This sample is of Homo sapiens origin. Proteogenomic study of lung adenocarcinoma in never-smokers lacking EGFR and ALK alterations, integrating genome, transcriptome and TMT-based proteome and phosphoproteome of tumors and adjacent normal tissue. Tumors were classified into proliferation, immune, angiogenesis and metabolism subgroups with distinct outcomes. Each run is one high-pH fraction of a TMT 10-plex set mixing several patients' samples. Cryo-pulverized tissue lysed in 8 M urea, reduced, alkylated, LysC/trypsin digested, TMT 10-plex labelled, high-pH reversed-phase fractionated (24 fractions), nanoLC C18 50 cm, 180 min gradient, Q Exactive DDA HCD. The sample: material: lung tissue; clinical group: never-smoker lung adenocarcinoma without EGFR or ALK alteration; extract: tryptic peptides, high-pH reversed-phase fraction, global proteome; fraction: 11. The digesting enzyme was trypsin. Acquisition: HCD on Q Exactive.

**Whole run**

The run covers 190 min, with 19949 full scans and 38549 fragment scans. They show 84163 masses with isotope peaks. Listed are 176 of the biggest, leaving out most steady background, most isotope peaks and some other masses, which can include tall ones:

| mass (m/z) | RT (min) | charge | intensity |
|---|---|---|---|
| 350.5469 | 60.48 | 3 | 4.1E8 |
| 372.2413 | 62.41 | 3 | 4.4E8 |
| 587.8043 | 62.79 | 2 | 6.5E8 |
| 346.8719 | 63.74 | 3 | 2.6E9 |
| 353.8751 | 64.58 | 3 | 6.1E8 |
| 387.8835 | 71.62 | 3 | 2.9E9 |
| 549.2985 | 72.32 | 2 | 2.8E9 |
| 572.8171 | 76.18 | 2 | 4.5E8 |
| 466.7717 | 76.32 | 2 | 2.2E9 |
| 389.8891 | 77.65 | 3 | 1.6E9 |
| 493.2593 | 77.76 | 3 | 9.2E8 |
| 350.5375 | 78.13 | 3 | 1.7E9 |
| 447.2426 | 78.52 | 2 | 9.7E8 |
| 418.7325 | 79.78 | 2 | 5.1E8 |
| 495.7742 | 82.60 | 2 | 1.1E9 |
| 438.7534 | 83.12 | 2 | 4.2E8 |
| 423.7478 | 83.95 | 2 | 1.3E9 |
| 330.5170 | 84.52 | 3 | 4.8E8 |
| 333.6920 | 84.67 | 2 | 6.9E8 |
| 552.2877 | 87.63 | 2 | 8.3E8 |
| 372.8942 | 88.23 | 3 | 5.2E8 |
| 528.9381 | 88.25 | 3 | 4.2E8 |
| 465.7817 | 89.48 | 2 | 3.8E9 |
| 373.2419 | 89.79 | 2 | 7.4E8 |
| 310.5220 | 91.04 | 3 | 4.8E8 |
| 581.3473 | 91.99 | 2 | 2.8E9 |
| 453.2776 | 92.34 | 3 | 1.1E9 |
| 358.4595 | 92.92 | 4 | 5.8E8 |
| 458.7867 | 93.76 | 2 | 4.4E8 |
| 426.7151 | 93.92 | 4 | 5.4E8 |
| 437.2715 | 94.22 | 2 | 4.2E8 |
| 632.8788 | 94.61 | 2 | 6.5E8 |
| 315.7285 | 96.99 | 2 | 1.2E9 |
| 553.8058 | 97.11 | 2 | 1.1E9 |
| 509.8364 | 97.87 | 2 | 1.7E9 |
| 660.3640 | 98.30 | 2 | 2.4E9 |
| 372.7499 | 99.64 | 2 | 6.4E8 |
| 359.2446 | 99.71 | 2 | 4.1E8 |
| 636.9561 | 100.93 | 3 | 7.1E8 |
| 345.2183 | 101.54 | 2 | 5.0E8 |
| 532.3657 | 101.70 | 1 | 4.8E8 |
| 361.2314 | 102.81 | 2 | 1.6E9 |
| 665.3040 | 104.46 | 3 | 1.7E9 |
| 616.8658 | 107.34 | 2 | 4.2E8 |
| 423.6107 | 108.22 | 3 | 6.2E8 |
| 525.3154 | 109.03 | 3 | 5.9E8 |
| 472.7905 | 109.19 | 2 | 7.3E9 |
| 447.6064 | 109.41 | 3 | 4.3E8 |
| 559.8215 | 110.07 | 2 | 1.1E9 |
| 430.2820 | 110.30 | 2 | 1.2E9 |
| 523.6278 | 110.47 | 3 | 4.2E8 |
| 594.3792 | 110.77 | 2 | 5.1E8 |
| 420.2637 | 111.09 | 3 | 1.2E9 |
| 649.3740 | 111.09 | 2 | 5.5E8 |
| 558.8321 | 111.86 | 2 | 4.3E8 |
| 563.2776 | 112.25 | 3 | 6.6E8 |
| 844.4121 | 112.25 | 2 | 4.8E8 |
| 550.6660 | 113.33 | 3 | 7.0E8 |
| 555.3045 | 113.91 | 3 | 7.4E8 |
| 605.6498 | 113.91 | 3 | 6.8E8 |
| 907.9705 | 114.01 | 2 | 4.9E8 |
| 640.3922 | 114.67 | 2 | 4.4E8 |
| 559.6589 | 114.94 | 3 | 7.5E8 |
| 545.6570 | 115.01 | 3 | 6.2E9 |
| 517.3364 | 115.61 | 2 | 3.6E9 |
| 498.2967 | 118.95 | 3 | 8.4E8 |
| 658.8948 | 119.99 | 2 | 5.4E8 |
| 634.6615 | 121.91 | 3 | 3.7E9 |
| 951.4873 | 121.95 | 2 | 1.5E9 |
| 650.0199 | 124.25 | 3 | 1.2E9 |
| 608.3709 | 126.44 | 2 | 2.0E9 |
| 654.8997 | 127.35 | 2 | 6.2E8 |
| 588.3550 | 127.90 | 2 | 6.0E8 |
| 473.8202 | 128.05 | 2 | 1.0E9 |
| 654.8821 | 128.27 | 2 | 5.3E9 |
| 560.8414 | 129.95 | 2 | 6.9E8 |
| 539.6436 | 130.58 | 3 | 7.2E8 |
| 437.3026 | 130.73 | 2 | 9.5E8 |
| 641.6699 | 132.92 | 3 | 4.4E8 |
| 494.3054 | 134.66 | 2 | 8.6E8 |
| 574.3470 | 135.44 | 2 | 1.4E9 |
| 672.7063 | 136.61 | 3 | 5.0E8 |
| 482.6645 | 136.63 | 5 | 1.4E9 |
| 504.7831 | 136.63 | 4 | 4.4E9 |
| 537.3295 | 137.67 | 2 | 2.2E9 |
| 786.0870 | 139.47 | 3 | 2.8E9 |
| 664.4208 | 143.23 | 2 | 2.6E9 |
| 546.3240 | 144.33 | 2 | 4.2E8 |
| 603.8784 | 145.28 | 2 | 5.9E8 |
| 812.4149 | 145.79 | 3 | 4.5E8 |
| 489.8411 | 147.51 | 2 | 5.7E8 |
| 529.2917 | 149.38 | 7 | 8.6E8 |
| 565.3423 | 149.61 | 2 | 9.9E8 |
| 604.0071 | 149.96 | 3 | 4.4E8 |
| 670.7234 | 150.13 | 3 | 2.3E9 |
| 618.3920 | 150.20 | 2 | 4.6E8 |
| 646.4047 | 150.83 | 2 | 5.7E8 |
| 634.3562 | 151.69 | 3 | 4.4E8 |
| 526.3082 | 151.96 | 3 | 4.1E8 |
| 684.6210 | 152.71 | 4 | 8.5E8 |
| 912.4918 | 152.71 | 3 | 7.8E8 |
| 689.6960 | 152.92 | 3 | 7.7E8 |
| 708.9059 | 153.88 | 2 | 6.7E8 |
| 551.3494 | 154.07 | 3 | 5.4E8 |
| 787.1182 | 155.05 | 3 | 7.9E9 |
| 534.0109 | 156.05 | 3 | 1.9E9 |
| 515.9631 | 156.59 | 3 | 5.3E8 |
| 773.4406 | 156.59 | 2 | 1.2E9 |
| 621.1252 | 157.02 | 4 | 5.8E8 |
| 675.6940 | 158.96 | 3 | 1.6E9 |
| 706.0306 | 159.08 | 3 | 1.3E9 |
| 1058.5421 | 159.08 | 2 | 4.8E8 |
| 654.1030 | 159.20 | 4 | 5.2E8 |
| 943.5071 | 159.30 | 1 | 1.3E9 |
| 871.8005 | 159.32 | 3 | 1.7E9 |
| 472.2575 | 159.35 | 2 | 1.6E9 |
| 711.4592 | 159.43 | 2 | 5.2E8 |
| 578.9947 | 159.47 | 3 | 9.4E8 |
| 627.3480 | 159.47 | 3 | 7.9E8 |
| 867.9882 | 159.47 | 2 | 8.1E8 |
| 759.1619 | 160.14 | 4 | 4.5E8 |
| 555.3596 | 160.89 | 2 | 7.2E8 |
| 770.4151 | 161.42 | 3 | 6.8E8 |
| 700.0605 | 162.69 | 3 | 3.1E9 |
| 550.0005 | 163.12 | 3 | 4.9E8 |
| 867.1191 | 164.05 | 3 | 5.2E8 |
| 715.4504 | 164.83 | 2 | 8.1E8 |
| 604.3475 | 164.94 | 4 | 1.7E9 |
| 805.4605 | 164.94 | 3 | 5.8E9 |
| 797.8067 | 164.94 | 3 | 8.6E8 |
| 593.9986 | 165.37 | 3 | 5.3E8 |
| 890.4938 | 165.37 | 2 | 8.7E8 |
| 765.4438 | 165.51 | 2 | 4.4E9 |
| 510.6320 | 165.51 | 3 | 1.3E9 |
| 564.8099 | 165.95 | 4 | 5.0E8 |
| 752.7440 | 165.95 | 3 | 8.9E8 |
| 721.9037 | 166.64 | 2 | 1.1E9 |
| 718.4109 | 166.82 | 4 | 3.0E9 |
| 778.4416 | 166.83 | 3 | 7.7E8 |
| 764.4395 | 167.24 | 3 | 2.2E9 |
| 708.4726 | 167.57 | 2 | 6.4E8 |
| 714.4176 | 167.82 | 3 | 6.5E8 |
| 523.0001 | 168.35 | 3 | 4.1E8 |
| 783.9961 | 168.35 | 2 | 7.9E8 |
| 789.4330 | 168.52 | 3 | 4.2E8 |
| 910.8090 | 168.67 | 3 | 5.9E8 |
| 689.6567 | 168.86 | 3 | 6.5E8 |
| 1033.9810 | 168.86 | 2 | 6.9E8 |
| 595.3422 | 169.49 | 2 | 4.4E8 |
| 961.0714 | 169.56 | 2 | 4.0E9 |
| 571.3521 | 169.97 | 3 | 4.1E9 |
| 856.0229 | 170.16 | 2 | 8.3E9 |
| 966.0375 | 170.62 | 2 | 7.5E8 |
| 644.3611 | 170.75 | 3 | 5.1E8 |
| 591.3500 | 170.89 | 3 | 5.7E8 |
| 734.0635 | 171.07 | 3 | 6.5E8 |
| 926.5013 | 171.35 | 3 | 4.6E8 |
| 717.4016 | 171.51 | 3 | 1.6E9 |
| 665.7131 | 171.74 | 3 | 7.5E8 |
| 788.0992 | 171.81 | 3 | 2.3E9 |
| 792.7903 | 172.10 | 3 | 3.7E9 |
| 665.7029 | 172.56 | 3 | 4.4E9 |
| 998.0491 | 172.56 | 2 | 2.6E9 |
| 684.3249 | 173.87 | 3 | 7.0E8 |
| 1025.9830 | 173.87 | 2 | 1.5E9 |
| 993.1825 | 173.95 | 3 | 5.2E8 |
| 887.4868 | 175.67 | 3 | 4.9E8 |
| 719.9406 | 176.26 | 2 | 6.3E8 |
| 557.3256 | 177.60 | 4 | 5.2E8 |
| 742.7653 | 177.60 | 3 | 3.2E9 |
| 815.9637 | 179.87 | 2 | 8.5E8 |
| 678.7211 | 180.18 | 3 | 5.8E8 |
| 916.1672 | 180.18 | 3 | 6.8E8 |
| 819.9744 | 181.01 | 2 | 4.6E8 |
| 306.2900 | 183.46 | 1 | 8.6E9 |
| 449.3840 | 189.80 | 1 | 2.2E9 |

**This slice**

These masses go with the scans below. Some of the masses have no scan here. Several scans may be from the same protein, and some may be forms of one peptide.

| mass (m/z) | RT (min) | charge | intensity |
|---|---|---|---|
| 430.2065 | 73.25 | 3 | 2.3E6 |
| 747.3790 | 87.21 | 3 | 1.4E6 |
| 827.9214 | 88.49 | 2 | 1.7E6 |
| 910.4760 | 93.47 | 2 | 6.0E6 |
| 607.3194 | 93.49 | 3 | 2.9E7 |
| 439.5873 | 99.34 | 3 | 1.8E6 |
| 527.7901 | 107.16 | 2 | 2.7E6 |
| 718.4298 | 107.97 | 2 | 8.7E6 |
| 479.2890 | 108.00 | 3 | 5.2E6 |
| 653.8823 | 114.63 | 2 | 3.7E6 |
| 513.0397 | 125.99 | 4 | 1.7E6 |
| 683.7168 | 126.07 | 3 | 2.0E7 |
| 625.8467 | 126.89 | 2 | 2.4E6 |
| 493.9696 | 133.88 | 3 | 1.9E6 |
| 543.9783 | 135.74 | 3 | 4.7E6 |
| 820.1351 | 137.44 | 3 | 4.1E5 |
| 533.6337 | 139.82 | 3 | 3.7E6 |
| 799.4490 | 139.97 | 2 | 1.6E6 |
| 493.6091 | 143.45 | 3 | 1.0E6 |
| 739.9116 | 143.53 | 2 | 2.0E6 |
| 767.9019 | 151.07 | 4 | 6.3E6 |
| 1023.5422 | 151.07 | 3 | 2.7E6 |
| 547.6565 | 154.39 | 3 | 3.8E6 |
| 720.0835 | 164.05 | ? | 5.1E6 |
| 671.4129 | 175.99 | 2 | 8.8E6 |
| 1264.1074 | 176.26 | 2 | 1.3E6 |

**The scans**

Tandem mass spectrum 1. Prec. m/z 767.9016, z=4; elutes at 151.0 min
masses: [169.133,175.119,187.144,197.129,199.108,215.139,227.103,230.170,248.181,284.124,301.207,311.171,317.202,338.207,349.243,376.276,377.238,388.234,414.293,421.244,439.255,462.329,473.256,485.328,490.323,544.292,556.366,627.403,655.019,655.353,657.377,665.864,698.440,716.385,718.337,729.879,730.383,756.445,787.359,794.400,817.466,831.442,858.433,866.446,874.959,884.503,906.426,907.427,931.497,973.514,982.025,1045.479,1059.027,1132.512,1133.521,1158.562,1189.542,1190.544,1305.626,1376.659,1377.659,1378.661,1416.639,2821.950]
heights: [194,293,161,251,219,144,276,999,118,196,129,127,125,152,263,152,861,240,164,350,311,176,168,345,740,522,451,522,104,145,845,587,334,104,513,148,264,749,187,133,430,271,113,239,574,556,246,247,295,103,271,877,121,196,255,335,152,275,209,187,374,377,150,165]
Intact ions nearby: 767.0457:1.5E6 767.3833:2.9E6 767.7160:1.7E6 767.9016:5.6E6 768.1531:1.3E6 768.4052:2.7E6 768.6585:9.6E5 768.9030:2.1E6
Fragment ions: [(175.12, "y1"), (230.17, "tag ion"), (473.26, "b2"), (544.29, "b3"), (657.38, "b4"), (729.88, "y10 2+"), (756.45, "b5"), (787.36, "y6"), (794.40, "y11 2+"), (858.43, "y12 2+"), (1059.03, "y16 2+")]
Match: [+229.1629]-NEALVPVNSSLQEAWGK[+229.1629]PEEEQR
Assignment confidence: high, 90%
Not ruled out: none found
Protein: FYVE and coiled-coil domain-containing protein 1 (FYCO1, Q9BQS8)

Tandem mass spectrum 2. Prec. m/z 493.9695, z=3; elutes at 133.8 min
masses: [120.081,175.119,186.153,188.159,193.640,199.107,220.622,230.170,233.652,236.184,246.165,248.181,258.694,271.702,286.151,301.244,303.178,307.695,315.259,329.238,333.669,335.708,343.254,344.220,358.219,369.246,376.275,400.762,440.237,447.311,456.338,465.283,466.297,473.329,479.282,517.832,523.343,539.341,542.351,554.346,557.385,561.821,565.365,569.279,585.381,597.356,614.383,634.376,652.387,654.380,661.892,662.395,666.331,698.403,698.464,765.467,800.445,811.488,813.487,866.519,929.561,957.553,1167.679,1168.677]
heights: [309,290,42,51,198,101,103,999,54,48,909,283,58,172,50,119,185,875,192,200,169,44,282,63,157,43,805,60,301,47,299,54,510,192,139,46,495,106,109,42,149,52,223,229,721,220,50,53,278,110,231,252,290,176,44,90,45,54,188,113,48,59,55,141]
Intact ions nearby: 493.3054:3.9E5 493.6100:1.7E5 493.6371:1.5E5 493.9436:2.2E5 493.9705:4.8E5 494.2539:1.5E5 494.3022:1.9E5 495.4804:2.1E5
Fragment ions: [(120.08, "imm. F"), (193.64, "b1 2+"), (230.17, "tag ion"), (307.70, "b3 2+"), (358.22, "b4 2+"), (376.28, "y1"), (479.28, "b6 2+"), (523.34, "y2"), (597.36, "b3-NH3"), (614.38, "b3"), (634.38, "y3-H2O"), (652.39, "y3"), (698.40, "b4-NH3"), (765.47, "y4"), (811.49, "b5-NH3"), (866.52, "y5"), (929.56, "a6"), (957.55, "b6")]
Match: [+229.1629]-RLDTLEFK[+229.1629]
Assignment confidence: very high, 99%
Not ruled out: none found
Protein: Lysine-specific demethylase RSBN1L (RSBN1L, Q6PCB5)

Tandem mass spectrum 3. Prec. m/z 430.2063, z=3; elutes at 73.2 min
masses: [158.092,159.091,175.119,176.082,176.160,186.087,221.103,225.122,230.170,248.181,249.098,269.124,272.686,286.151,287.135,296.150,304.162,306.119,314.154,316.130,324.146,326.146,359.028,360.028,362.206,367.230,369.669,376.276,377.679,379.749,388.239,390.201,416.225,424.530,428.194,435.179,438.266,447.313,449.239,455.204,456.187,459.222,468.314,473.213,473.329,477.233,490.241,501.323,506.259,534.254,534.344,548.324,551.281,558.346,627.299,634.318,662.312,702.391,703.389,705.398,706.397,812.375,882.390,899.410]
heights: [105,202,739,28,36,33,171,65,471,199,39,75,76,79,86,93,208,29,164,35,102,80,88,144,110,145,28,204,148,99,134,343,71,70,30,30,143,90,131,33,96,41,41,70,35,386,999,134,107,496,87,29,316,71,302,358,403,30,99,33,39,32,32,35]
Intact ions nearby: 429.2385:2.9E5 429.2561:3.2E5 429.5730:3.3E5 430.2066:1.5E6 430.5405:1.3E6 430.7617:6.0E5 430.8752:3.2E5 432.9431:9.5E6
Fragment ions: [(158.09, "y1-NH3"), (159.09, "imm. W"), (175.12, "y1"), (186.09, "GQ internal"), (230.17, "tag ion"), (286.15, "y2-H2O"), (287.14, "y2-NH3"), (296.15, "HW-CO internal"), (304.16, "y2"), (314.15, "y4 2+"), (316.13, "WE internal"), (324.15, "HW internal"), (362.21, "a1"), (369.67, "y5-NH3 2+"), (390.20, "b1"), (424.53, "prec-NH3 3+"), (449.24, "a2"), (459.22, "b2-H2O"), (473.21, "y3-NH3"), (477.23, "b2"), (490.24, "y3"), (506.26, "a3"), (534.25, "b3"), (627.30, "y4"), (634.32, "a4"), (662.31, "b4"), (812.38, "y6"), (882.39, "y7-NH3"), (899.41, "y7")]
Match: [+229.1629]-C[+57.0215]SGQHWER
Assignment confidence: very high, 99%
Not ruled out: none found
Protein: Stromal cell-derived factor 2-like protein 1 (SDF2L1, Q9HCN8)

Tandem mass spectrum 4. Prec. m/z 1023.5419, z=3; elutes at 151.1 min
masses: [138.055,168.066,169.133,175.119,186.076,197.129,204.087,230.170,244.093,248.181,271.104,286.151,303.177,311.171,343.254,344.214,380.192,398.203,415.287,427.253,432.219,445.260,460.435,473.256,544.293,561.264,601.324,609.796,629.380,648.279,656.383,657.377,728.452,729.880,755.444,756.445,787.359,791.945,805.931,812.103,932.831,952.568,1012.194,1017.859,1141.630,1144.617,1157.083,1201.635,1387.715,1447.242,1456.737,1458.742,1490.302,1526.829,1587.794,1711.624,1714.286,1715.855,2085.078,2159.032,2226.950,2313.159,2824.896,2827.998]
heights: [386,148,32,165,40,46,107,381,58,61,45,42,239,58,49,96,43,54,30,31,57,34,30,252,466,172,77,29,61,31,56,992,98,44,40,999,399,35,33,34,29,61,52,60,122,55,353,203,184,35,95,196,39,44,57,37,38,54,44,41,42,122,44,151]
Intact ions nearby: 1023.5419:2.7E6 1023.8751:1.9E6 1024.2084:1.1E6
Same neutral mass as scan 1, at another charge and at about the same time. Shared peaks include scan 1's b2, b3, b4, b5, y1, y6 and y10 2+.
Fragment ions: [(169.13, "VP-CO internal"), (175.12, "y1"), (197.13, "VP internal"), (230.17, "tag ion"), (286.15, "y2-NH3"), (303.18, "y2"), (311.17, "PVN internal"), (344.21, "b1"), (398.20, "PVNS internal"), (415.29, "GK[+229.1629] internal"), (432.22, "y3"), (445.26, "a2"), (473.26, "b2"), (544.29, "b3"), (561.26, "y4"), (601.32, "y8 2+"), (629.38, "a4"), (657.38, "b4"), (728.45, "a5"), (729.88, "y10 2+"), (756.45, "b5"), (787.36, "y6"), (952.57, "b7"), (1017.86, "prec-NH3 3+"), (1141.63, "b17 2+"), (1144.62, "y7"), (1157.08, "y18 2+"), (1201.64, "y8"), (1387.72, "y9"), (1458.74, "y10"), (1587.79, "y11"), (1715.86, "y12"), (2313.16, "y18")]
Match: [+229.1629]-NEALVPVNSSLQEAWGK[+229.1629]PEEEQR
Assignment confidence: very high, 99%
Not ruled out: none found
Protein: FYVE and coiled-coil domain-containing protein 1 (FYCO1, Q9BQS8)

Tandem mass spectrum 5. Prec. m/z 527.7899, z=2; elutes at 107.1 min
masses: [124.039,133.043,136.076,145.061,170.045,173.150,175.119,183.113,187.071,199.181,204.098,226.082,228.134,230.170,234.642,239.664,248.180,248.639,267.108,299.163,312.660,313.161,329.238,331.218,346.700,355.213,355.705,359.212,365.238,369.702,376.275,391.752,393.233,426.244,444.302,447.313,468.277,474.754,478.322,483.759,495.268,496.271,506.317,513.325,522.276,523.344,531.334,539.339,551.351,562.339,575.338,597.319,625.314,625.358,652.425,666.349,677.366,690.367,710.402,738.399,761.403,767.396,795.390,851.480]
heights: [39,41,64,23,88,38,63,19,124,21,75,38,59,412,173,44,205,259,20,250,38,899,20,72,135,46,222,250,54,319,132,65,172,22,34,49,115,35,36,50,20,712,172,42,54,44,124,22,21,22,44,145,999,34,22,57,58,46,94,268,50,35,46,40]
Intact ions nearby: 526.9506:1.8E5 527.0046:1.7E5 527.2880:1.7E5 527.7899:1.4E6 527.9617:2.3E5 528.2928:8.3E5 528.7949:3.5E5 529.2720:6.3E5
Fragment ions: nothing assigned
Match: no confident match

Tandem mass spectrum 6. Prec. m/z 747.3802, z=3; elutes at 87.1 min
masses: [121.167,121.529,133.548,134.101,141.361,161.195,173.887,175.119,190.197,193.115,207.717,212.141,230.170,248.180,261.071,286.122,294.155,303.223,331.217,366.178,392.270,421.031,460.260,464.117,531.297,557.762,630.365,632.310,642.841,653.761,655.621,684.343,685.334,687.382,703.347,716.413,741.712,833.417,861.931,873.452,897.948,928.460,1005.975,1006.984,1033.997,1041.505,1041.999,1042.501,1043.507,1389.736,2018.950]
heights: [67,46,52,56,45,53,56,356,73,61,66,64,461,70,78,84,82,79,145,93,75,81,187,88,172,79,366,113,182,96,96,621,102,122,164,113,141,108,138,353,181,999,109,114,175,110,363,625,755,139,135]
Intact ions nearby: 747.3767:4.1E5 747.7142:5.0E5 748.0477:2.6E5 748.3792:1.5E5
Fragment ions: [(175.12, "y1"), (230.17, "tag ion"), (303.22, "a1"), (331.22, "b1"), (460.26, "b2"), (531.30, "b3"), (630.37, "b4"), (632.31, "y8"), (684.34, "y16 2+"), (685.33, "y9-H2O"), (687.38, "b5"), (703.35, "y9"), (833.42, "b16 2+"), (861.93, "b17 2+"), (873.45, "b7"), (928.46, "y12")]
Match: [+229.1629]-TEAVGGEGPREPGAAGGAAGGSR
Assignment confidence: very high, 99%
Not ruled out: none found
Protein: Protein spire homolog 1 (SPIRE1, Q08AE8)

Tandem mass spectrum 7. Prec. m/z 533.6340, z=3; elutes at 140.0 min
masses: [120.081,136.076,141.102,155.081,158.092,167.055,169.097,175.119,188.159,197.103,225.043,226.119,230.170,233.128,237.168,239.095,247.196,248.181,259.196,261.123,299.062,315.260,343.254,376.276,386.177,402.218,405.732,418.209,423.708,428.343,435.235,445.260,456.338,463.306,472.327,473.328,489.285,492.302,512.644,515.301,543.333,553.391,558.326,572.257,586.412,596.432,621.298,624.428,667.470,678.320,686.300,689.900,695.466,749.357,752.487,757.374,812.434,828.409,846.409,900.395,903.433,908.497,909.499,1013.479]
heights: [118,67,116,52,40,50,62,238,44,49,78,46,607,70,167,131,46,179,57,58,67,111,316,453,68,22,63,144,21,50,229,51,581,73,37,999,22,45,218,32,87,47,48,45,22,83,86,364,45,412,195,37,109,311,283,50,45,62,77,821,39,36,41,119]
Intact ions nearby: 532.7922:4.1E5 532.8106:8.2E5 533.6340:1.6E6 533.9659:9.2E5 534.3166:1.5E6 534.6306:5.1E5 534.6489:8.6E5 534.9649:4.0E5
Fragment ions: [(136.08, "imm. Y"), (158.09, "y1-NH3"), (175.12, "y1"), (226.12, "AGP internal"), (230.17, "tag ion"), (315.26, "a1"), (343.25, "b1"), (418.21, "y3-NH3"), (423.71, "y8 2+"), (428.34, "a2"), (435.24, "y3"), (456.34, "b2"), (553.39, "b3"), (596.43, "a4"), (621.30, "y5"), (624.43, "b4"), (667.47, "a5"), (678.32, "y6"), (695.47, "b5"), (749.36, "y7"), (752.49, "b6"), (846.41, "y8"), (903.43, "y9")]
Match: [+229.1629]-LLPAAGPAGGEPYR selected as M+1
Assignment confidence: very high, 99%
Not ruled out: none found
Protein: Nibrin (NBN, O60934)

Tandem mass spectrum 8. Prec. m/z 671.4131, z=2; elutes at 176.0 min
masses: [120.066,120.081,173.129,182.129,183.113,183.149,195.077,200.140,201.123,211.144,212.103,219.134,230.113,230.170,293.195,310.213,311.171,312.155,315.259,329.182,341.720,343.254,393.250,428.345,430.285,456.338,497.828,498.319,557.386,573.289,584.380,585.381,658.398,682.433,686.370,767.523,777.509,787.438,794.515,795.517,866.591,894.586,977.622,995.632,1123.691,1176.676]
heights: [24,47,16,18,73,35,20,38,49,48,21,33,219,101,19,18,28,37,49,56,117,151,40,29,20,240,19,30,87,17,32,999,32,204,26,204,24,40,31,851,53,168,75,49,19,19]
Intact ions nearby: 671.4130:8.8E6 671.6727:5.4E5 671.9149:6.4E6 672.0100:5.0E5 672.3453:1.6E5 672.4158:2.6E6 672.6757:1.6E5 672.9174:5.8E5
Fragment ions: [(120.07, "y1"), (183.15, "PL-CO internal"), (201.12, "y2-H2O"), (211.14, "PL internal"), (212.10, "TQ-H2O internal"), (219.13, "y2"), (230.11, "TQ internal"), (230.17, "tag ion"), (310.21, "PLV internal"), (315.26, "a1"), (329.18, "y3-H2O"), (343.25, "b1"), (428.35, "a2"), (456.34, "b2"), (557.39, "a3"), (585.38, "b3"), (682.43, "b4"), (767.52, "a5"), (777.51, "b5-H2O"), (795.52, "b5"), (866.59, "a6"), (894.59, "b6"), (977.62, "b7-H2O"), (995.63, "b7"), (1123.69, "b8")]
Match: [+229.1629]-LLEPLVTQVT
Assignment confidence: very high, 99%
Not ruled out: none found
Protein: Catenin alpha-1 (CTNNA1, P35221) (or a close relative)

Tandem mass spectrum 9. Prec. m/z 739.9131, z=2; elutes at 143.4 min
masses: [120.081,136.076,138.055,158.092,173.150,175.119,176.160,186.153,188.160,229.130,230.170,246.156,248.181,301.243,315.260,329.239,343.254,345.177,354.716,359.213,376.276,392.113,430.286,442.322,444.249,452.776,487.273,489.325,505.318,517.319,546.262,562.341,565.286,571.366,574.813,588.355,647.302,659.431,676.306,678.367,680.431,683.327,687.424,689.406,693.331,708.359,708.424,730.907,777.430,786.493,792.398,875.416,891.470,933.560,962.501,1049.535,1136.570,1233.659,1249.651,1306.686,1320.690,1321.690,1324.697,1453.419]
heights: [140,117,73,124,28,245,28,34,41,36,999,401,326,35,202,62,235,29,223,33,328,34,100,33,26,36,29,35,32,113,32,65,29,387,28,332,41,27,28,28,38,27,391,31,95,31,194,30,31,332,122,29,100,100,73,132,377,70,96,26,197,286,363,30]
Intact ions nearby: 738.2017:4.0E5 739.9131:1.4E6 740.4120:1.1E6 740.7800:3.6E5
Fragment ions: [(120.08, "imm. F"), (158.09, "y1-NH3"), (175.12, "y1"), (229.13, "y2-NH3"), (230.17, "tag ion"), (246.16, "y2"), (315.26, "a1"), (343.25, "b1"), (345.18, "SSAV internal"), (430.29, "b2"), (489.33, "a3"), (517.32, "b3"), (546.26, "y6"), (588.36, "b4"), (659.43, "a5"), (676.31, "y7-NH3"), (687.42, "b5"), (693.33, "y7"), (730.91, "prec-H2O 2+"), (786.49, "b6"), (792.40, "y8"), (891.47, "y9"), (933.56, "b7"), (962.50, "y10"), (1049.54, "y11"), (1136.57, "y12"), (1233.66, "b11")]
Match: [+229.1629]-LSSAVVFGGGEAR
Assignment confidence: very high, 99%
Not ruled out: none found
Protein: Nibrin (NBN, O60934)

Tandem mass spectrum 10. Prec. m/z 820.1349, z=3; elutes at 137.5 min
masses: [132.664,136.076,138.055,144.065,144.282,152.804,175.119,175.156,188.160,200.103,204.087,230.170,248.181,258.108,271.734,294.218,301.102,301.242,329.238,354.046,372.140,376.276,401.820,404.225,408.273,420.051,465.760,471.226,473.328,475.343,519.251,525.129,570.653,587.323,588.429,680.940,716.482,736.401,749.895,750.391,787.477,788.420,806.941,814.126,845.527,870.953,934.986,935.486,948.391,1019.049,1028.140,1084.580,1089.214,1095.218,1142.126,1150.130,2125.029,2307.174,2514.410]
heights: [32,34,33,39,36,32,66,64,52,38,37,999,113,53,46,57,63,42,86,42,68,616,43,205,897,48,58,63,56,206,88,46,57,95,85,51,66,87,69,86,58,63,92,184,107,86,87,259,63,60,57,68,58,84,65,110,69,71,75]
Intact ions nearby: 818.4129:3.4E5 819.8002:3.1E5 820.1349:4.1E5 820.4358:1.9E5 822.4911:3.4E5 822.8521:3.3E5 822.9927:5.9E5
Fragment ions: [(230.17, "tag ion"), (301.24, "a1"), (329.24, "b1"), (376.28, "y1"), (475.34, "y2"), (587.32, "b3"), (588.43, "y3"), (716.48, "y4"), (749.90, "b11 2+"), (750.39, "b11 2+ isotope"), (845.53, "y5"), (870.95, "b13 2+"), (934.99, "b14 2+"), (935.49, "b14 2+ isotope")]
Match: [+229.1629]-VEEVNRQQSAQLEQLVK[+229.1629] selected as M+2
Assignment confidence: very high, 99%
Not ruled out: none found
Protein: FYVE and coiled-coil domain-containing protein 1 (FYCO1, Q9BQS8)

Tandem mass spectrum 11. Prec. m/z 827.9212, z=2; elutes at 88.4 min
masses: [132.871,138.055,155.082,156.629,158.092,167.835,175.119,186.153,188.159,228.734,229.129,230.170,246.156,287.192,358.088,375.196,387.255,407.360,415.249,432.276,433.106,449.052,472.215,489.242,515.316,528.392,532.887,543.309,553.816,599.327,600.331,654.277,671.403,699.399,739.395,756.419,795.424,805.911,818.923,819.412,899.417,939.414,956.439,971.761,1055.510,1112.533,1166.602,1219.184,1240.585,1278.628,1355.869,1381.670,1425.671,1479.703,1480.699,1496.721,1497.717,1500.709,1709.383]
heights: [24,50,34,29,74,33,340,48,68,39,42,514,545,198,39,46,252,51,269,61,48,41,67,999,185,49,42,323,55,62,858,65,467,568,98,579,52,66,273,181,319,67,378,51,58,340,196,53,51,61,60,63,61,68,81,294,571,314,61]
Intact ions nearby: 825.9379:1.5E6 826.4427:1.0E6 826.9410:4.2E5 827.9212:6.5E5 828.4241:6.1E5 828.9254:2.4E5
Fragment ions: [(155.08, "GP internal"), (158.09, "y1-NH3"), (175.12, "y1"), (229.13, "y2-NH3"), (230.17, "tag ion"), (246.16, "y2"), (287.19, "b1"), (375.20, "y3"), (387.26, "a2"), (415.25, "b2"), (472.22, "y4-NH3"), (489.24, "y4"), (515.32, "a3"), (543.31, "b3"), (600.33, "b4"), (654.28, "PPTDNE internal"), (671.40, "a5"), (699.40, "b5"), (739.40, "b6-NH3"), (756.42, "b6"), (818.92, "prec-H2O 2+"), (819.41, "prec-NH3 2+"), (899.42, "y8"), (939.41, "y9-NH3"), (956.44, "y9"), (1055.51, "y10"), (1112.53, "y11"), (1166.60, "b10"), (1240.59, "y12")]
Match: [+229.1629]-GQQGVGPPTDNEAR
Assignment confidence: very high, 99%
Not ruled out: none found
Protein: FYVE and coiled-coil domain-containing protein 1 (FYCO1, Q9BQS8)

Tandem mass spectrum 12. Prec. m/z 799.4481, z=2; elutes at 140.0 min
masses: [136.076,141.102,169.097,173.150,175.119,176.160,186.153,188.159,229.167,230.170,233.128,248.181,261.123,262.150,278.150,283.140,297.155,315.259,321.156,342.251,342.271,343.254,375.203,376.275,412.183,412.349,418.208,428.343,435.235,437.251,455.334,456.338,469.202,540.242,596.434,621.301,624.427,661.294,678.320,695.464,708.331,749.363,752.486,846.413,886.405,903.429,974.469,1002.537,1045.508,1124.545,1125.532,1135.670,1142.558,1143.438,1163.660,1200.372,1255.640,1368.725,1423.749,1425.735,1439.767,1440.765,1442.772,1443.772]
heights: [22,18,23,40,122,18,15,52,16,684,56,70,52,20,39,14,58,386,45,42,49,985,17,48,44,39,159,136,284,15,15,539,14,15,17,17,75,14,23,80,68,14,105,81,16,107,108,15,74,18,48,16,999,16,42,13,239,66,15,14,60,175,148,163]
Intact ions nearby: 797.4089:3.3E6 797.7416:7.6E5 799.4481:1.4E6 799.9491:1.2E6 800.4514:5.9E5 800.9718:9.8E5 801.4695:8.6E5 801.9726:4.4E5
Fragment ions: [(136.08, "imm. Y"), (141.10, "PA-CO internal"), (169.10, "PA internal"), (175.12, "y1"), (230.17, "tag ion"), (233.13, "PY-CO internal"), (261.12, "PY internal"), (283.14, "GPAG internal"), (297.16, "PAAG internal"), (315.26, "a1"), (321.16, "y2-NH3"), (343.25, "b1"), (412.18, "PAGGE internal"), (418.21, "y3-NH3"), (428.34, "a2"), (435.24, "y3"), (456.34, "b2"), (596.43, "a4"), (621.30, "y5"), (624.43, "b4"), (661.29, "y6-NH3"), (678.32, "y6"), (695.46, "b5"), (749.36, "y7"), (752.49, "b6"), (846.41, "y8"), (886.41, "y9-NH3"), (903.43, "y9"), (974.47, "y10"), (1045.51, "y11"), (1124.55, "y12-H2O"), (1125.53, "y12-NH3"), (1135.67, "a11"), (1142.56, "y12"), (1163.66, "b11"), (1255.64, "y13")]
Match: [+229.1629]-LLPAAGPAGGEPYR
Assignment confidence: very high, 99%
Not ruled out: none found
Protein: Nibrin (NBN, O60934)

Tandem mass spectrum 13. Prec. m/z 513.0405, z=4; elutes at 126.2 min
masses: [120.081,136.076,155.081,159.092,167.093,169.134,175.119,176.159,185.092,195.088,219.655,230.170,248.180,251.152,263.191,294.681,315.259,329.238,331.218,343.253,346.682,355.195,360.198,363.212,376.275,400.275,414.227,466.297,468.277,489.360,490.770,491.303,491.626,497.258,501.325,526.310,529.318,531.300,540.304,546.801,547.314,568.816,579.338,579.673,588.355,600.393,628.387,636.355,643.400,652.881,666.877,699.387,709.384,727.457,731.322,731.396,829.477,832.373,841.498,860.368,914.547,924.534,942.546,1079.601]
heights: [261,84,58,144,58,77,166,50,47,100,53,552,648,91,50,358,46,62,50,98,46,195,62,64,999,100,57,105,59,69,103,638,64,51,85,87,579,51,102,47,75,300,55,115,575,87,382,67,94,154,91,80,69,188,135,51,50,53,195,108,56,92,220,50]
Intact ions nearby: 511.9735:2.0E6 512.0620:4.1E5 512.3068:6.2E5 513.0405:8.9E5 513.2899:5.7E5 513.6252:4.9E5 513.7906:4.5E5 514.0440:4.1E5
Fragment ions: [(155.08, "GP internal"), (167.09, "HG-CO internal"), (195.09, "HG internal"), (230.17, "tag ion"), (294.68, "y3 2+"), (315.26, "a1"), (343.25, "b1"), (376.28, "y1"), (400.28, "b2"), (491.30, "y2"), (501.33, "a3"), (529.32, "b3"), (531.30, "b8-H2O 2+"), (540.30, "b8 2+"), (568.82, "b9 2+"), (588.36, "y3"), (600.39, "a4"), (628.39, "b4"), (666.88, "b11 2+"), (699.39, "y4-H2O"), (727.46, "b5"), (731.40, "b12 2+"), (841.50, "b6"), (914.55, "a7"), (924.53, "b7-H2O"), (942.55, "b7"), (1079.60, "b8")]
Match: [+229.1629]-LGEVVNTHGPVEPDK[+229.1629]
Assignment confidence: very high, 99%
Not ruled out: none found
Protein: Glycylpeptide N-tetradecanoyltransferase 1 (NMT1, P30419)

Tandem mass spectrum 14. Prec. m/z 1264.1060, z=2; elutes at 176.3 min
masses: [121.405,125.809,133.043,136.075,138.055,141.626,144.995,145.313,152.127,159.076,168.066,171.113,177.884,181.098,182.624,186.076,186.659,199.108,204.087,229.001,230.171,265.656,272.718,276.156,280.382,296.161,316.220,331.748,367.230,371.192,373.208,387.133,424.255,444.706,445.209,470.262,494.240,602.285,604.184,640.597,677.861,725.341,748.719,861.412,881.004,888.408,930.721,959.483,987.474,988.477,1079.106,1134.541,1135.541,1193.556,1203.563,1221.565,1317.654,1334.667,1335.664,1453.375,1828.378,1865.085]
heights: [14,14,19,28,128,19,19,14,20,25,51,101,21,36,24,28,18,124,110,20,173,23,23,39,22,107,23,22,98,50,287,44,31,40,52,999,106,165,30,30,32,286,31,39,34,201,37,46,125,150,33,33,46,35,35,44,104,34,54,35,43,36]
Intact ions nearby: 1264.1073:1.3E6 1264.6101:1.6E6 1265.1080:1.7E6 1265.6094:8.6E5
Fragment ions: [(133.04, "imm. C(cam)"), (136.08, "imm. Y"), (159.08, "TG internal"), (171.11, "PT-CO internal"), (181.10, "PT-H2O internal"), (199.11, "PT internal"), (230.17, "tag ion"), (276.16, "y3"), (296.16, "PPT internal"), (367.23, "b1"), (373.21, "y4"), (387.13, "C[+57.0215]EP internal"), (424.26, "b2"), (470.26, "y5"), (725.34, "b5"), (888.41, "b6"), (959.48, "a7"), (987.47, "b7"), (988.48, "b7 isotope"), (1134.54, "b8"), (1135.54, "b8 isotope"), (1193.56, "y11"), (1203.56, "b9-H2O"), (1221.57, "b9"), (1334.67, "b10"), (1335.66, "b10 isotope")]
Match: [+229.1629]-HGGEDYVFSLLTGYC[+57.0215]EPPTGV
Assignment confidence: very high, 99%
Not ruled out: none found
Protein: Cytochrome c1, heme protein, mitochondrial (CYC1, P08574)

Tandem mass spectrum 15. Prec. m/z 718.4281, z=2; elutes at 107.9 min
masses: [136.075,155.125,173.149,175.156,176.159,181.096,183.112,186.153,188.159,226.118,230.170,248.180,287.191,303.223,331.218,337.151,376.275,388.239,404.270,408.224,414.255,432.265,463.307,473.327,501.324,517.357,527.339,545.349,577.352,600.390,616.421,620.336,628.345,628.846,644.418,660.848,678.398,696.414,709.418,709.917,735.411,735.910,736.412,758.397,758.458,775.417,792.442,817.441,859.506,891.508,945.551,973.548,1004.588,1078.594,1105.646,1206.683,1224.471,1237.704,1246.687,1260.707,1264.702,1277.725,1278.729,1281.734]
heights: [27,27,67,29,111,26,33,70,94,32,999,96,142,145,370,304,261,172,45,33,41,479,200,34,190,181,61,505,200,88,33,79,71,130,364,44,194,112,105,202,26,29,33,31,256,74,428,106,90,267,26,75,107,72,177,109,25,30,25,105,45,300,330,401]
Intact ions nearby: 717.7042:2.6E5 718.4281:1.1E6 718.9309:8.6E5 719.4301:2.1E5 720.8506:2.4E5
Fragment ions: [(230.17, "tag ion"), (303.22, "a1"), (331.22, "b1"), (376.28, "y1"), (404.27, "a2"), (414.26, "b2-H2O"), (432.27, "b2"), (463.31, "y2"), (517.36, "a3"), (527.34, "b3-H2O"), (545.35, "b3"), (577.35, "y3"), (616.42, "a4"), (644.42, "b4"), (678.40, "y4"), (709.42, "prec-H2O 2+"), (709.92, "prec-NH3 2+"), (758.46, "b5"), (775.42, "y5-NH3"), (792.44, "y5"), (859.51, "b6"), (891.51, "y6"), (945.55, "a7"), (973.55, "b7"), (1004.59, "y7"), (1105.65, "y8")]
Match: [+229.1629]-TTLVNTNSK[+229.1629]
Assignment confidence: very high, 99%
Not ruled out: none found
Protein: Catenin alpha-1 (CTNNA1, P35221)

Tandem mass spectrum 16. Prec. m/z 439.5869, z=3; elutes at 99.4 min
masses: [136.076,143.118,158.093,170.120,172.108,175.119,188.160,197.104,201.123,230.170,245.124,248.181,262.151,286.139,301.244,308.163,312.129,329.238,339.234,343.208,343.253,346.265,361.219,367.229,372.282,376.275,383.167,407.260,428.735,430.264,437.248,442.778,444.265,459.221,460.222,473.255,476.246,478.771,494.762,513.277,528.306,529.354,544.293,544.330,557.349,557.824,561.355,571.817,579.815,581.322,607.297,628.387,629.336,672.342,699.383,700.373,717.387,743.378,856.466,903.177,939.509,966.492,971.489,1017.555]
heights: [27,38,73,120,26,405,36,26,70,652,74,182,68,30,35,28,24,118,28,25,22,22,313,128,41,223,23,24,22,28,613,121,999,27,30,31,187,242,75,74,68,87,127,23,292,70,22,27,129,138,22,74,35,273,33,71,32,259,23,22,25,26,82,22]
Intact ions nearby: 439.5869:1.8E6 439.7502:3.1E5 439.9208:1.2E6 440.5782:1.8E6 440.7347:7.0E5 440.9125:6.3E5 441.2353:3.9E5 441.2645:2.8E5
Fragment ions: [(158.09, "y1-NH3"), (172.11, "y3-H2O 2+"), (175.12, "y1"), (230.17, "tag ion"), (245.12, "y2-NH3"), (262.15, "y2"), (301.24, "a1"), (308.16, "y5-NH3 2+"), (329.24, "b1"), (343.21, "y3-H2O"), (361.22, "y3"), (428.74, "y8-NH3 2+"), (437.25, "y8 2+"), (444.27, "b2"), (459.22, "y4-NH3"), (476.25, "y4"), (478.77, "b7 2+"), (494.76, "y9 2+"), (528.31, "b8 2+"), (529.35, "a3"), (557.35, "b3"), (571.82, "b9 2+"), (628.39, "b4"), (672.34, "y6-NH3"), (743.38, "y7-NH3"), (856.47, "y8-NH3"), (939.51, "b7-NH3"), (971.49, "y9-NH3")]
Match: [+229.1629]-VDIAGRDVSR
Assignment confidence: very high, 99%
Not ruled out: none found
Protein: Beta-centractin (ACTR1B, P42025)

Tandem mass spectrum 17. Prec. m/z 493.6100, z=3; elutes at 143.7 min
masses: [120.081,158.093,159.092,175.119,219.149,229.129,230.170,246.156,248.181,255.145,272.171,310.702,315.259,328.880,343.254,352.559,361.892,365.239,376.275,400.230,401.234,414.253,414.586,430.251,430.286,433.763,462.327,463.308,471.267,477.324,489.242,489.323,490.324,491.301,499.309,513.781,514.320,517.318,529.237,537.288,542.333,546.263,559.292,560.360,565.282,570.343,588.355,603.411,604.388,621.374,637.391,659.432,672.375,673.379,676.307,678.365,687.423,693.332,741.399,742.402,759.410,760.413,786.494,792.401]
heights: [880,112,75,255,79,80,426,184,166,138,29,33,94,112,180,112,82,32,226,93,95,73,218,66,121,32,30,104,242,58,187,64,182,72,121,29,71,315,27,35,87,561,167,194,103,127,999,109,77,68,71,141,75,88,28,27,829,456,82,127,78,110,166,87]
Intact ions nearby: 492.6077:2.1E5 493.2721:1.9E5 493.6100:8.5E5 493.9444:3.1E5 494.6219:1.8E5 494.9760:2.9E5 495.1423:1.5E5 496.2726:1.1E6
The same neutral mass as scan 9, in a different charge state and at about the same time. Shared peaks include scan 9's b4, b5, b6, y1, y2, y6, y7 and y8.
Fragment ions: [(120.08, "imm. F"), (158.09, "y1-NH3"), (175.12, "y1"), (229.13, "y2-NH3"), (230.17, "tag ion"), (246.16, "y2"), (315.26, "a1"), (343.25, "b1"), (430.29, "b2"), (489.24, "y5"), (489.32, "a3"), (499.31, "b3-H2O"), (517.32, "b3"), (529.24, "y6-NH3"), (546.26, "y6"), (560.36, "a4"), (570.34, "b4-H2O"), (588.36, "b4"), (659.43, "a5"), (676.31, "y7-NH3"), (687.42, "b5"), (693.33, "y7"), (786.49, "b6"), (792.40, "y8")]
Match: [+229.1629]-LSSAVVFGGGEAR
Assignment confidence: very high, 99%
Not ruled out: none found
Protein: Nibrin (NBN, O60934)
Likely also present: [+229.1629]-AEELSFVAGAPR, 3+, precursor 492.61. Ions: y2 272.17, y4 400.23, b2 430.25, y5 471.27, b3 559.29, b4 672.38, b5 759.41

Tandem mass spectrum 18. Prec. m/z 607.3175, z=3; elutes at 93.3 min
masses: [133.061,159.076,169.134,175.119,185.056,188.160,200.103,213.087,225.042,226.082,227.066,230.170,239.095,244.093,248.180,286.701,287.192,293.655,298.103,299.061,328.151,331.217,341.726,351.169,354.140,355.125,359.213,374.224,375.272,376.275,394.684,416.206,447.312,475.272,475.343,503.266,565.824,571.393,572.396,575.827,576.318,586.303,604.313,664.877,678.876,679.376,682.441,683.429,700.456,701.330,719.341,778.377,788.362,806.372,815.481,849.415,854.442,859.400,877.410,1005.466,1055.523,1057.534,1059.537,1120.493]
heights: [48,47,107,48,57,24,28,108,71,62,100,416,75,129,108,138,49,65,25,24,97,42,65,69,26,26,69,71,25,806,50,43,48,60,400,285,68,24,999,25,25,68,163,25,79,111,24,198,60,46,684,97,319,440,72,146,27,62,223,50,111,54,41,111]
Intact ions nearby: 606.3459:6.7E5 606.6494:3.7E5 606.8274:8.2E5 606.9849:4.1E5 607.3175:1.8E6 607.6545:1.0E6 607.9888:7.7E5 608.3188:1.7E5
Fragment ions: [(159.08, "SA internal"), (200.10, "AQ internal"), (230.17, "tag ion"), (244.09, "QD internal"), (286.70, "y3 2+"), (287.19, "b1"), (374.22, "b2"), (376.28, "y1"), (475.27, "a3"), (475.34, "y2"), (503.27, "b3"), (572.40, "y3"), (576.32, "a4"), (586.30, "b4-H2O"), (604.31, "b4"), (682.44, "y4-H2O"), (683.43, "y4-NH3"), (700.46, "y4"), (701.33, "b5-H2O"), (719.34, "b5"), (778.38, "a6"), (788.36, "b6-H2O"), (806.37, "b6"), (815.48, "y5"), (849.42, "a7"), (859.40, "b7-H2O"), (877.41, "b7"), (1005.47, "b8"), (1120.49, "b9")]
Match: [+229.1629]-GSETDSAQDQPVK[+229.1629]
Assignment confidence: very high, 99%
Not ruled out: none found
Protein: Glycylpeptide N-tetradecanoyltransferase 1 (NMT1, P30419)

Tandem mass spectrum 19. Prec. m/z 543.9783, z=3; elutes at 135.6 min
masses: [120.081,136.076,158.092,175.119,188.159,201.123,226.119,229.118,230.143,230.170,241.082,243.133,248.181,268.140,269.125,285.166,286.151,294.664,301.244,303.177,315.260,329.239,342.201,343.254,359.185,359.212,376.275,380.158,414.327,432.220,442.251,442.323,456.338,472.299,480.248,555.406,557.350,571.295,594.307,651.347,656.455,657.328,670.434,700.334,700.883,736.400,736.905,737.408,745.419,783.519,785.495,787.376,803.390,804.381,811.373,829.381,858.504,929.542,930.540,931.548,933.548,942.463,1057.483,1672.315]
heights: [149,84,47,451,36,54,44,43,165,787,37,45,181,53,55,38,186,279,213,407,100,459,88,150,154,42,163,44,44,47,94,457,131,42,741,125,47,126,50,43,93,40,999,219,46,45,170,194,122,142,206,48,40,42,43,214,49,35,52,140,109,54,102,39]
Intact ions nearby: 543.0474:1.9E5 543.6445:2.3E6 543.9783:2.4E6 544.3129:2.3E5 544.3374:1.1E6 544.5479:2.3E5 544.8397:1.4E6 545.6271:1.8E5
Fragment ions: [(158.09, "y1-NH3"), (175.12, "y1"), (201.12, "LD-CO internal"), (229.12, "LD internal"), (230.14, "y3 2+"), (230.17, "tag ion"), (243.13, "LE internal"), (285.17, "y2-H2O"), (286.15, "y2-NH3"), (294.66, "y4 2+"), (301.24, "a1"), (303.18, "y2"), (329.24, "b1"), (342.20, "ILD internal"), (359.19, "y5 2+"), (414.33, "a2"), (442.25, "y3-NH3"), (442.32, "b2"), (480.25, "y7 2+"), (555.41, "b3"), (571.30, "y4-NH3"), (594.31, "y9 2+"), (670.43, "b4"), (700.33, "y5-NH3"), (783.52, "b5"), (829.38, "y6-NH3"), (942.46, "y7-NH3"), (1057.48, "y8-NH3")]
Match: [+229.1629]-VILDLEEERQR selected as M+1
Assignment confidence: very high, 99%
Not ruled out: none found
Protein: CTTNBP2 N-terminal-like protein (CTTNBP2NL, Q9P2B4)

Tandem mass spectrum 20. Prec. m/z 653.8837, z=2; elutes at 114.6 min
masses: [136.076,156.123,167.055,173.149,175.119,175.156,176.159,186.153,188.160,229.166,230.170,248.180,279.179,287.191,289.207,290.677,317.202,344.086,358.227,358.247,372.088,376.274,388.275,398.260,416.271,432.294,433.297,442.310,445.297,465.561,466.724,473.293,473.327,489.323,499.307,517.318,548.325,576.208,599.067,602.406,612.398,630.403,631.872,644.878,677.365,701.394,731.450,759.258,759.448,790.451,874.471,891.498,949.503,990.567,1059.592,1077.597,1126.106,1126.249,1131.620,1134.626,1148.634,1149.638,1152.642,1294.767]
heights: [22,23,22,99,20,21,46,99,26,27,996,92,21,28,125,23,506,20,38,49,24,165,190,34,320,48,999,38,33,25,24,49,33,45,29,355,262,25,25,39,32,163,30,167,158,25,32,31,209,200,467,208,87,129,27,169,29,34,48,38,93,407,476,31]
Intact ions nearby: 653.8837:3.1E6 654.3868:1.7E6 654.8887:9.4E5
Fragment ions: [(230.17, "tag ion"), (289.21, "a1"), (317.20, "b1"), (376.27, "y1"), (388.28, "a2"), (398.26, "b2-H2O"), (416.27, "b2"), (433.30, "y2"), (489.32, "a3"), (499.31, "b3-H2O"), (517.32, "b3"), (548.33, "y3"), (602.41, "a4"), (612.40, "b4-H2O"), (630.40, "b4"), (644.88, "prec-H2O 2+"), (677.37, "y4"), (731.45, "a5"), (759.45, "b5"), (790.45, "y5"), (874.47, "b6"), (891.50, "y6"), (990.57, "y7")]
Match: [+229.1629]-SVTLEDGK[+229.1629]
Assignment confidence: very high, 99%
Not ruled out: none found
Protein: NADP-dependent malic enzyme, mitochondrial (ME3, Q16798)

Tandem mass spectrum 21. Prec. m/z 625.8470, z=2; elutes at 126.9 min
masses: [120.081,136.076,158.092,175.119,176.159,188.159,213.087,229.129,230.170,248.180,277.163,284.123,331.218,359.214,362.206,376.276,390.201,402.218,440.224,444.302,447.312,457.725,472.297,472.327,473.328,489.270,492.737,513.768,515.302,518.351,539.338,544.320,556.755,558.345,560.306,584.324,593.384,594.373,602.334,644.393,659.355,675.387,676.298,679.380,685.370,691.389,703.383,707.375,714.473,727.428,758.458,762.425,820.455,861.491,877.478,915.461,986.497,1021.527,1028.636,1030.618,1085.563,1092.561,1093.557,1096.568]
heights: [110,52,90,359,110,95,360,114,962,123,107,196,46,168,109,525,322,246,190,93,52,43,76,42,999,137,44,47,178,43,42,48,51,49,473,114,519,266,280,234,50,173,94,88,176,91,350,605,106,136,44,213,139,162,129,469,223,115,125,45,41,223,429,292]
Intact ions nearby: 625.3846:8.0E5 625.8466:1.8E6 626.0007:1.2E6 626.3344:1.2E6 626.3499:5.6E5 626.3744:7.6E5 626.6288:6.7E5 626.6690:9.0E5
Fragment ions: [(120.08, "imm. F"), (158.09, "y1-NH3"), (175.12, "y1"), (229.13, "y2-NH3"), (230.17, "tag ion"), (362.21, "a1"), (390.20, "b1"), (489.27, "b2"), (544.32, "y5"), (560.31, "b3"), (679.38, "a4"), (691.39, "y6"), (707.38, "b4"), (762.43, "y7"), (820.46, "b5"), (861.49, "y8"), (877.48, "b6")]
Match: [+229.1629]-C[+57.0215]VAFIGQAR
Assignment confidence: very high, 99%
Not ruled out: none found
Protein: Dual specificity protein phosphatase 12 (DUSP12, Q9UNI6)

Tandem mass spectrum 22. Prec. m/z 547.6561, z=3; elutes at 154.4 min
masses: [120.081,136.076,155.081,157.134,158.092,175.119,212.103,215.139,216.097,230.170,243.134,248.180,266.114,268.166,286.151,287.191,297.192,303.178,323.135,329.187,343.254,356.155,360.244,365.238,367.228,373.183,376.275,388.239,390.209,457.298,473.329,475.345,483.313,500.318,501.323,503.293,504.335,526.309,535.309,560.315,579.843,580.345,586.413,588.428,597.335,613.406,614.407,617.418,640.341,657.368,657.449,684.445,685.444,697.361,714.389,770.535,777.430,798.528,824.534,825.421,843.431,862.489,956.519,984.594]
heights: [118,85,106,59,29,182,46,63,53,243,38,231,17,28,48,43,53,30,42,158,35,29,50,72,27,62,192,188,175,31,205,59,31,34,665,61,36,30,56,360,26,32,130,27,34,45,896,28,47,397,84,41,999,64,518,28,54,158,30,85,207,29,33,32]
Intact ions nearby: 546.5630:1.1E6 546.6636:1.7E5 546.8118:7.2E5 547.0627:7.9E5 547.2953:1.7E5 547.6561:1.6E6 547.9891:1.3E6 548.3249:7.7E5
Fragment ions: [(155.08, "GP internal"), (158.09, "y1-NH3"), (175.12, "y1"), (212.10, "GPG internal"), (215.14, "TL internal"), (216.10, "SQ internal"), (230.17, "tag ion"), (243.13, "LE internal"), (268.17, "PGL internal"), (286.15, "y2-NH3"), (287.19, "b1"), (303.18, "y2"), (329.19, "y6 2+"), (360.24, "a2"), (373.18, "y3-NH3"), (388.24, "b2"), (390.21, "y3"), (473.33, "a3"), (483.31, "b3-H2O"), (501.32, "b3"), (503.29, "y4"), (560.32, "y5"), (586.41, "a4"), (614.41, "b4"), (640.34, "y6-NH3"), (657.37, "y6"), (657.45, "a5"), (685.44, "b5"), (697.36, "y7-NH3"), (714.39, "y7"), (770.54, "a6"), (798.53, "b6"), (825.42, "y8-H2O"), (843.43, "y8"), (956.52, "y9"), (984.59, "b8")]
Match: [+229.1629]-GTLLALEGPGLSQR
Assignment confidence: very high, 99%
Not ruled out: none found
Protein: Thrombospondin-2 (THBS2, P35442)

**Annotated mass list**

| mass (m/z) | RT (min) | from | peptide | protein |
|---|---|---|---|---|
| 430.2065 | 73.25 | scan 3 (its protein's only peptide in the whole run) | [+229.1629]-C[+57.0215]SGQHWER | SDF2L1 (rests on one peptide) |
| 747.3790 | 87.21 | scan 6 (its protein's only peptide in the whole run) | [+229.1629]-TEAVGGEGPREPGAAGGAAGGSR | SPIRE1 (rests on one peptide) |
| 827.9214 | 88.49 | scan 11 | [+229.1629]-GQQGVGPPTDNEAR | FYCO1 |
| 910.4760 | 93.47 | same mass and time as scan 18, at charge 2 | [+229.1629]-GSETDSAQDQPVK[+229.1629] | NMT1 |
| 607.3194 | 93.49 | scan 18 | [+229.1629]-GSETDSAQDQPVK[+229.1629] | NMT1 |
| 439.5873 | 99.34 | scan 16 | [+229.1629]-VDIAGRDVSR | ACTR1B |
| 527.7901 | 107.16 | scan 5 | unknown | - |
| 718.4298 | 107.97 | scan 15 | [+229.1629]-TTLVNTNSK[+229.1629] | CTNNA1 |
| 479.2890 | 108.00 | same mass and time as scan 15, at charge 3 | [+229.1629]-TTLVNTNSK[+229.1629] | CTNNA1 |
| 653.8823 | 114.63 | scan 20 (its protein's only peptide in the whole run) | [+229.1629]-SVTLEDGK[+229.1629] | ME3 (rests on one peptide) |
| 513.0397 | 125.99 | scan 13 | [+229.1629]-LGEVVNTHGPVEPDK[+229.1629] | NMT1 |
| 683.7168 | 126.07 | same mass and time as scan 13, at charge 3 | [+229.1629]-LGEVVNTHGPVEPDK[+229.1629] | NMT1 |
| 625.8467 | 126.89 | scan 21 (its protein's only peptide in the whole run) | [+229.1629]-C[+57.0215]VAFIGQAR | DUSP12 (rests on one peptide) |
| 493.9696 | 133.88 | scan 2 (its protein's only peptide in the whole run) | [+229.1629]-RLDTLEFK[+229.1629] | RSBN1L (rests on one peptide) |
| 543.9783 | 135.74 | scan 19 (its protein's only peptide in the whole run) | [+229.1629]-VILDLEEERQR selected as M+1 | CTTNBP2NL (rests on one peptide) |
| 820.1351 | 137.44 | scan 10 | [+229.1629]-VEEVNRQQSAQLEQLVK[+229.1629] selected as M+2 | FYCO1 |
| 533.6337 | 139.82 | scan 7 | [+229.1629]-LLPAAGPAGGEPYR selected as M+1 | NBN |
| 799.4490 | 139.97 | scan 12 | [+229.1629]-LLPAAGPAGGEPYR | NBN |
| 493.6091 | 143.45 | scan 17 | [+229.1629]-LSSAVVFGGGEAR | NBN |
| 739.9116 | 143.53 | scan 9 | [+229.1629]-LSSAVVFGGGEAR | NBN |
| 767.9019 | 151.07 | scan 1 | [+229.1629]-NEALVPVNSSLQEAWGK[+229.1629]PEEEQR | FYCO1 |
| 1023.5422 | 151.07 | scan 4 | [+229.1629]-NEALVPVNSSLQEAWGK[+229.1629]PEEEQR | FYCO1 |
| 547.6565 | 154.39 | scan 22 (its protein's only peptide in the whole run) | [+229.1629]-GTLLALEGPGLSQR | THBS2 (rests on one peptide) |
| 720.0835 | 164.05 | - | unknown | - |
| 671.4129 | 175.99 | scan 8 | [+229.1629]-LLEPLVTQVT | CTNNA1 (or a close relative) |
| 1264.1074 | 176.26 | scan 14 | [+229.1629]-HGGEDYVFSLLTGYC[+57.0215]EPPTGV | CYC1 |

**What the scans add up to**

- Scans 1, 4, 10 and 11: 3 peptides of FYVE and coiled-coil domain-containing protein 1 (FYCO1, Q9BQS8). These scans cover residues 417-433, 571-593 and 752-765 of its 1478 residues.
- Scans 7, 9, 12 and 17: 2 peptides of Nibrin (NBN, O60934). These scans cover residues 4-17 and 238-250 of its 754 residues.
- Scans 8 and 15: 2 peptides of Catenin alpha-1 (CTNNA1, P35221). These scans cover residues 28-45 of its 906 residues. 1 of the peptides could also come from a close relative.
- Scans 13 and 18: 2 peptides of Glycylpeptide N-tetradecanoyltransferase 1 (NMT1, P30419). These scans cover residues 68-80 and 128-142 of its 496 residues.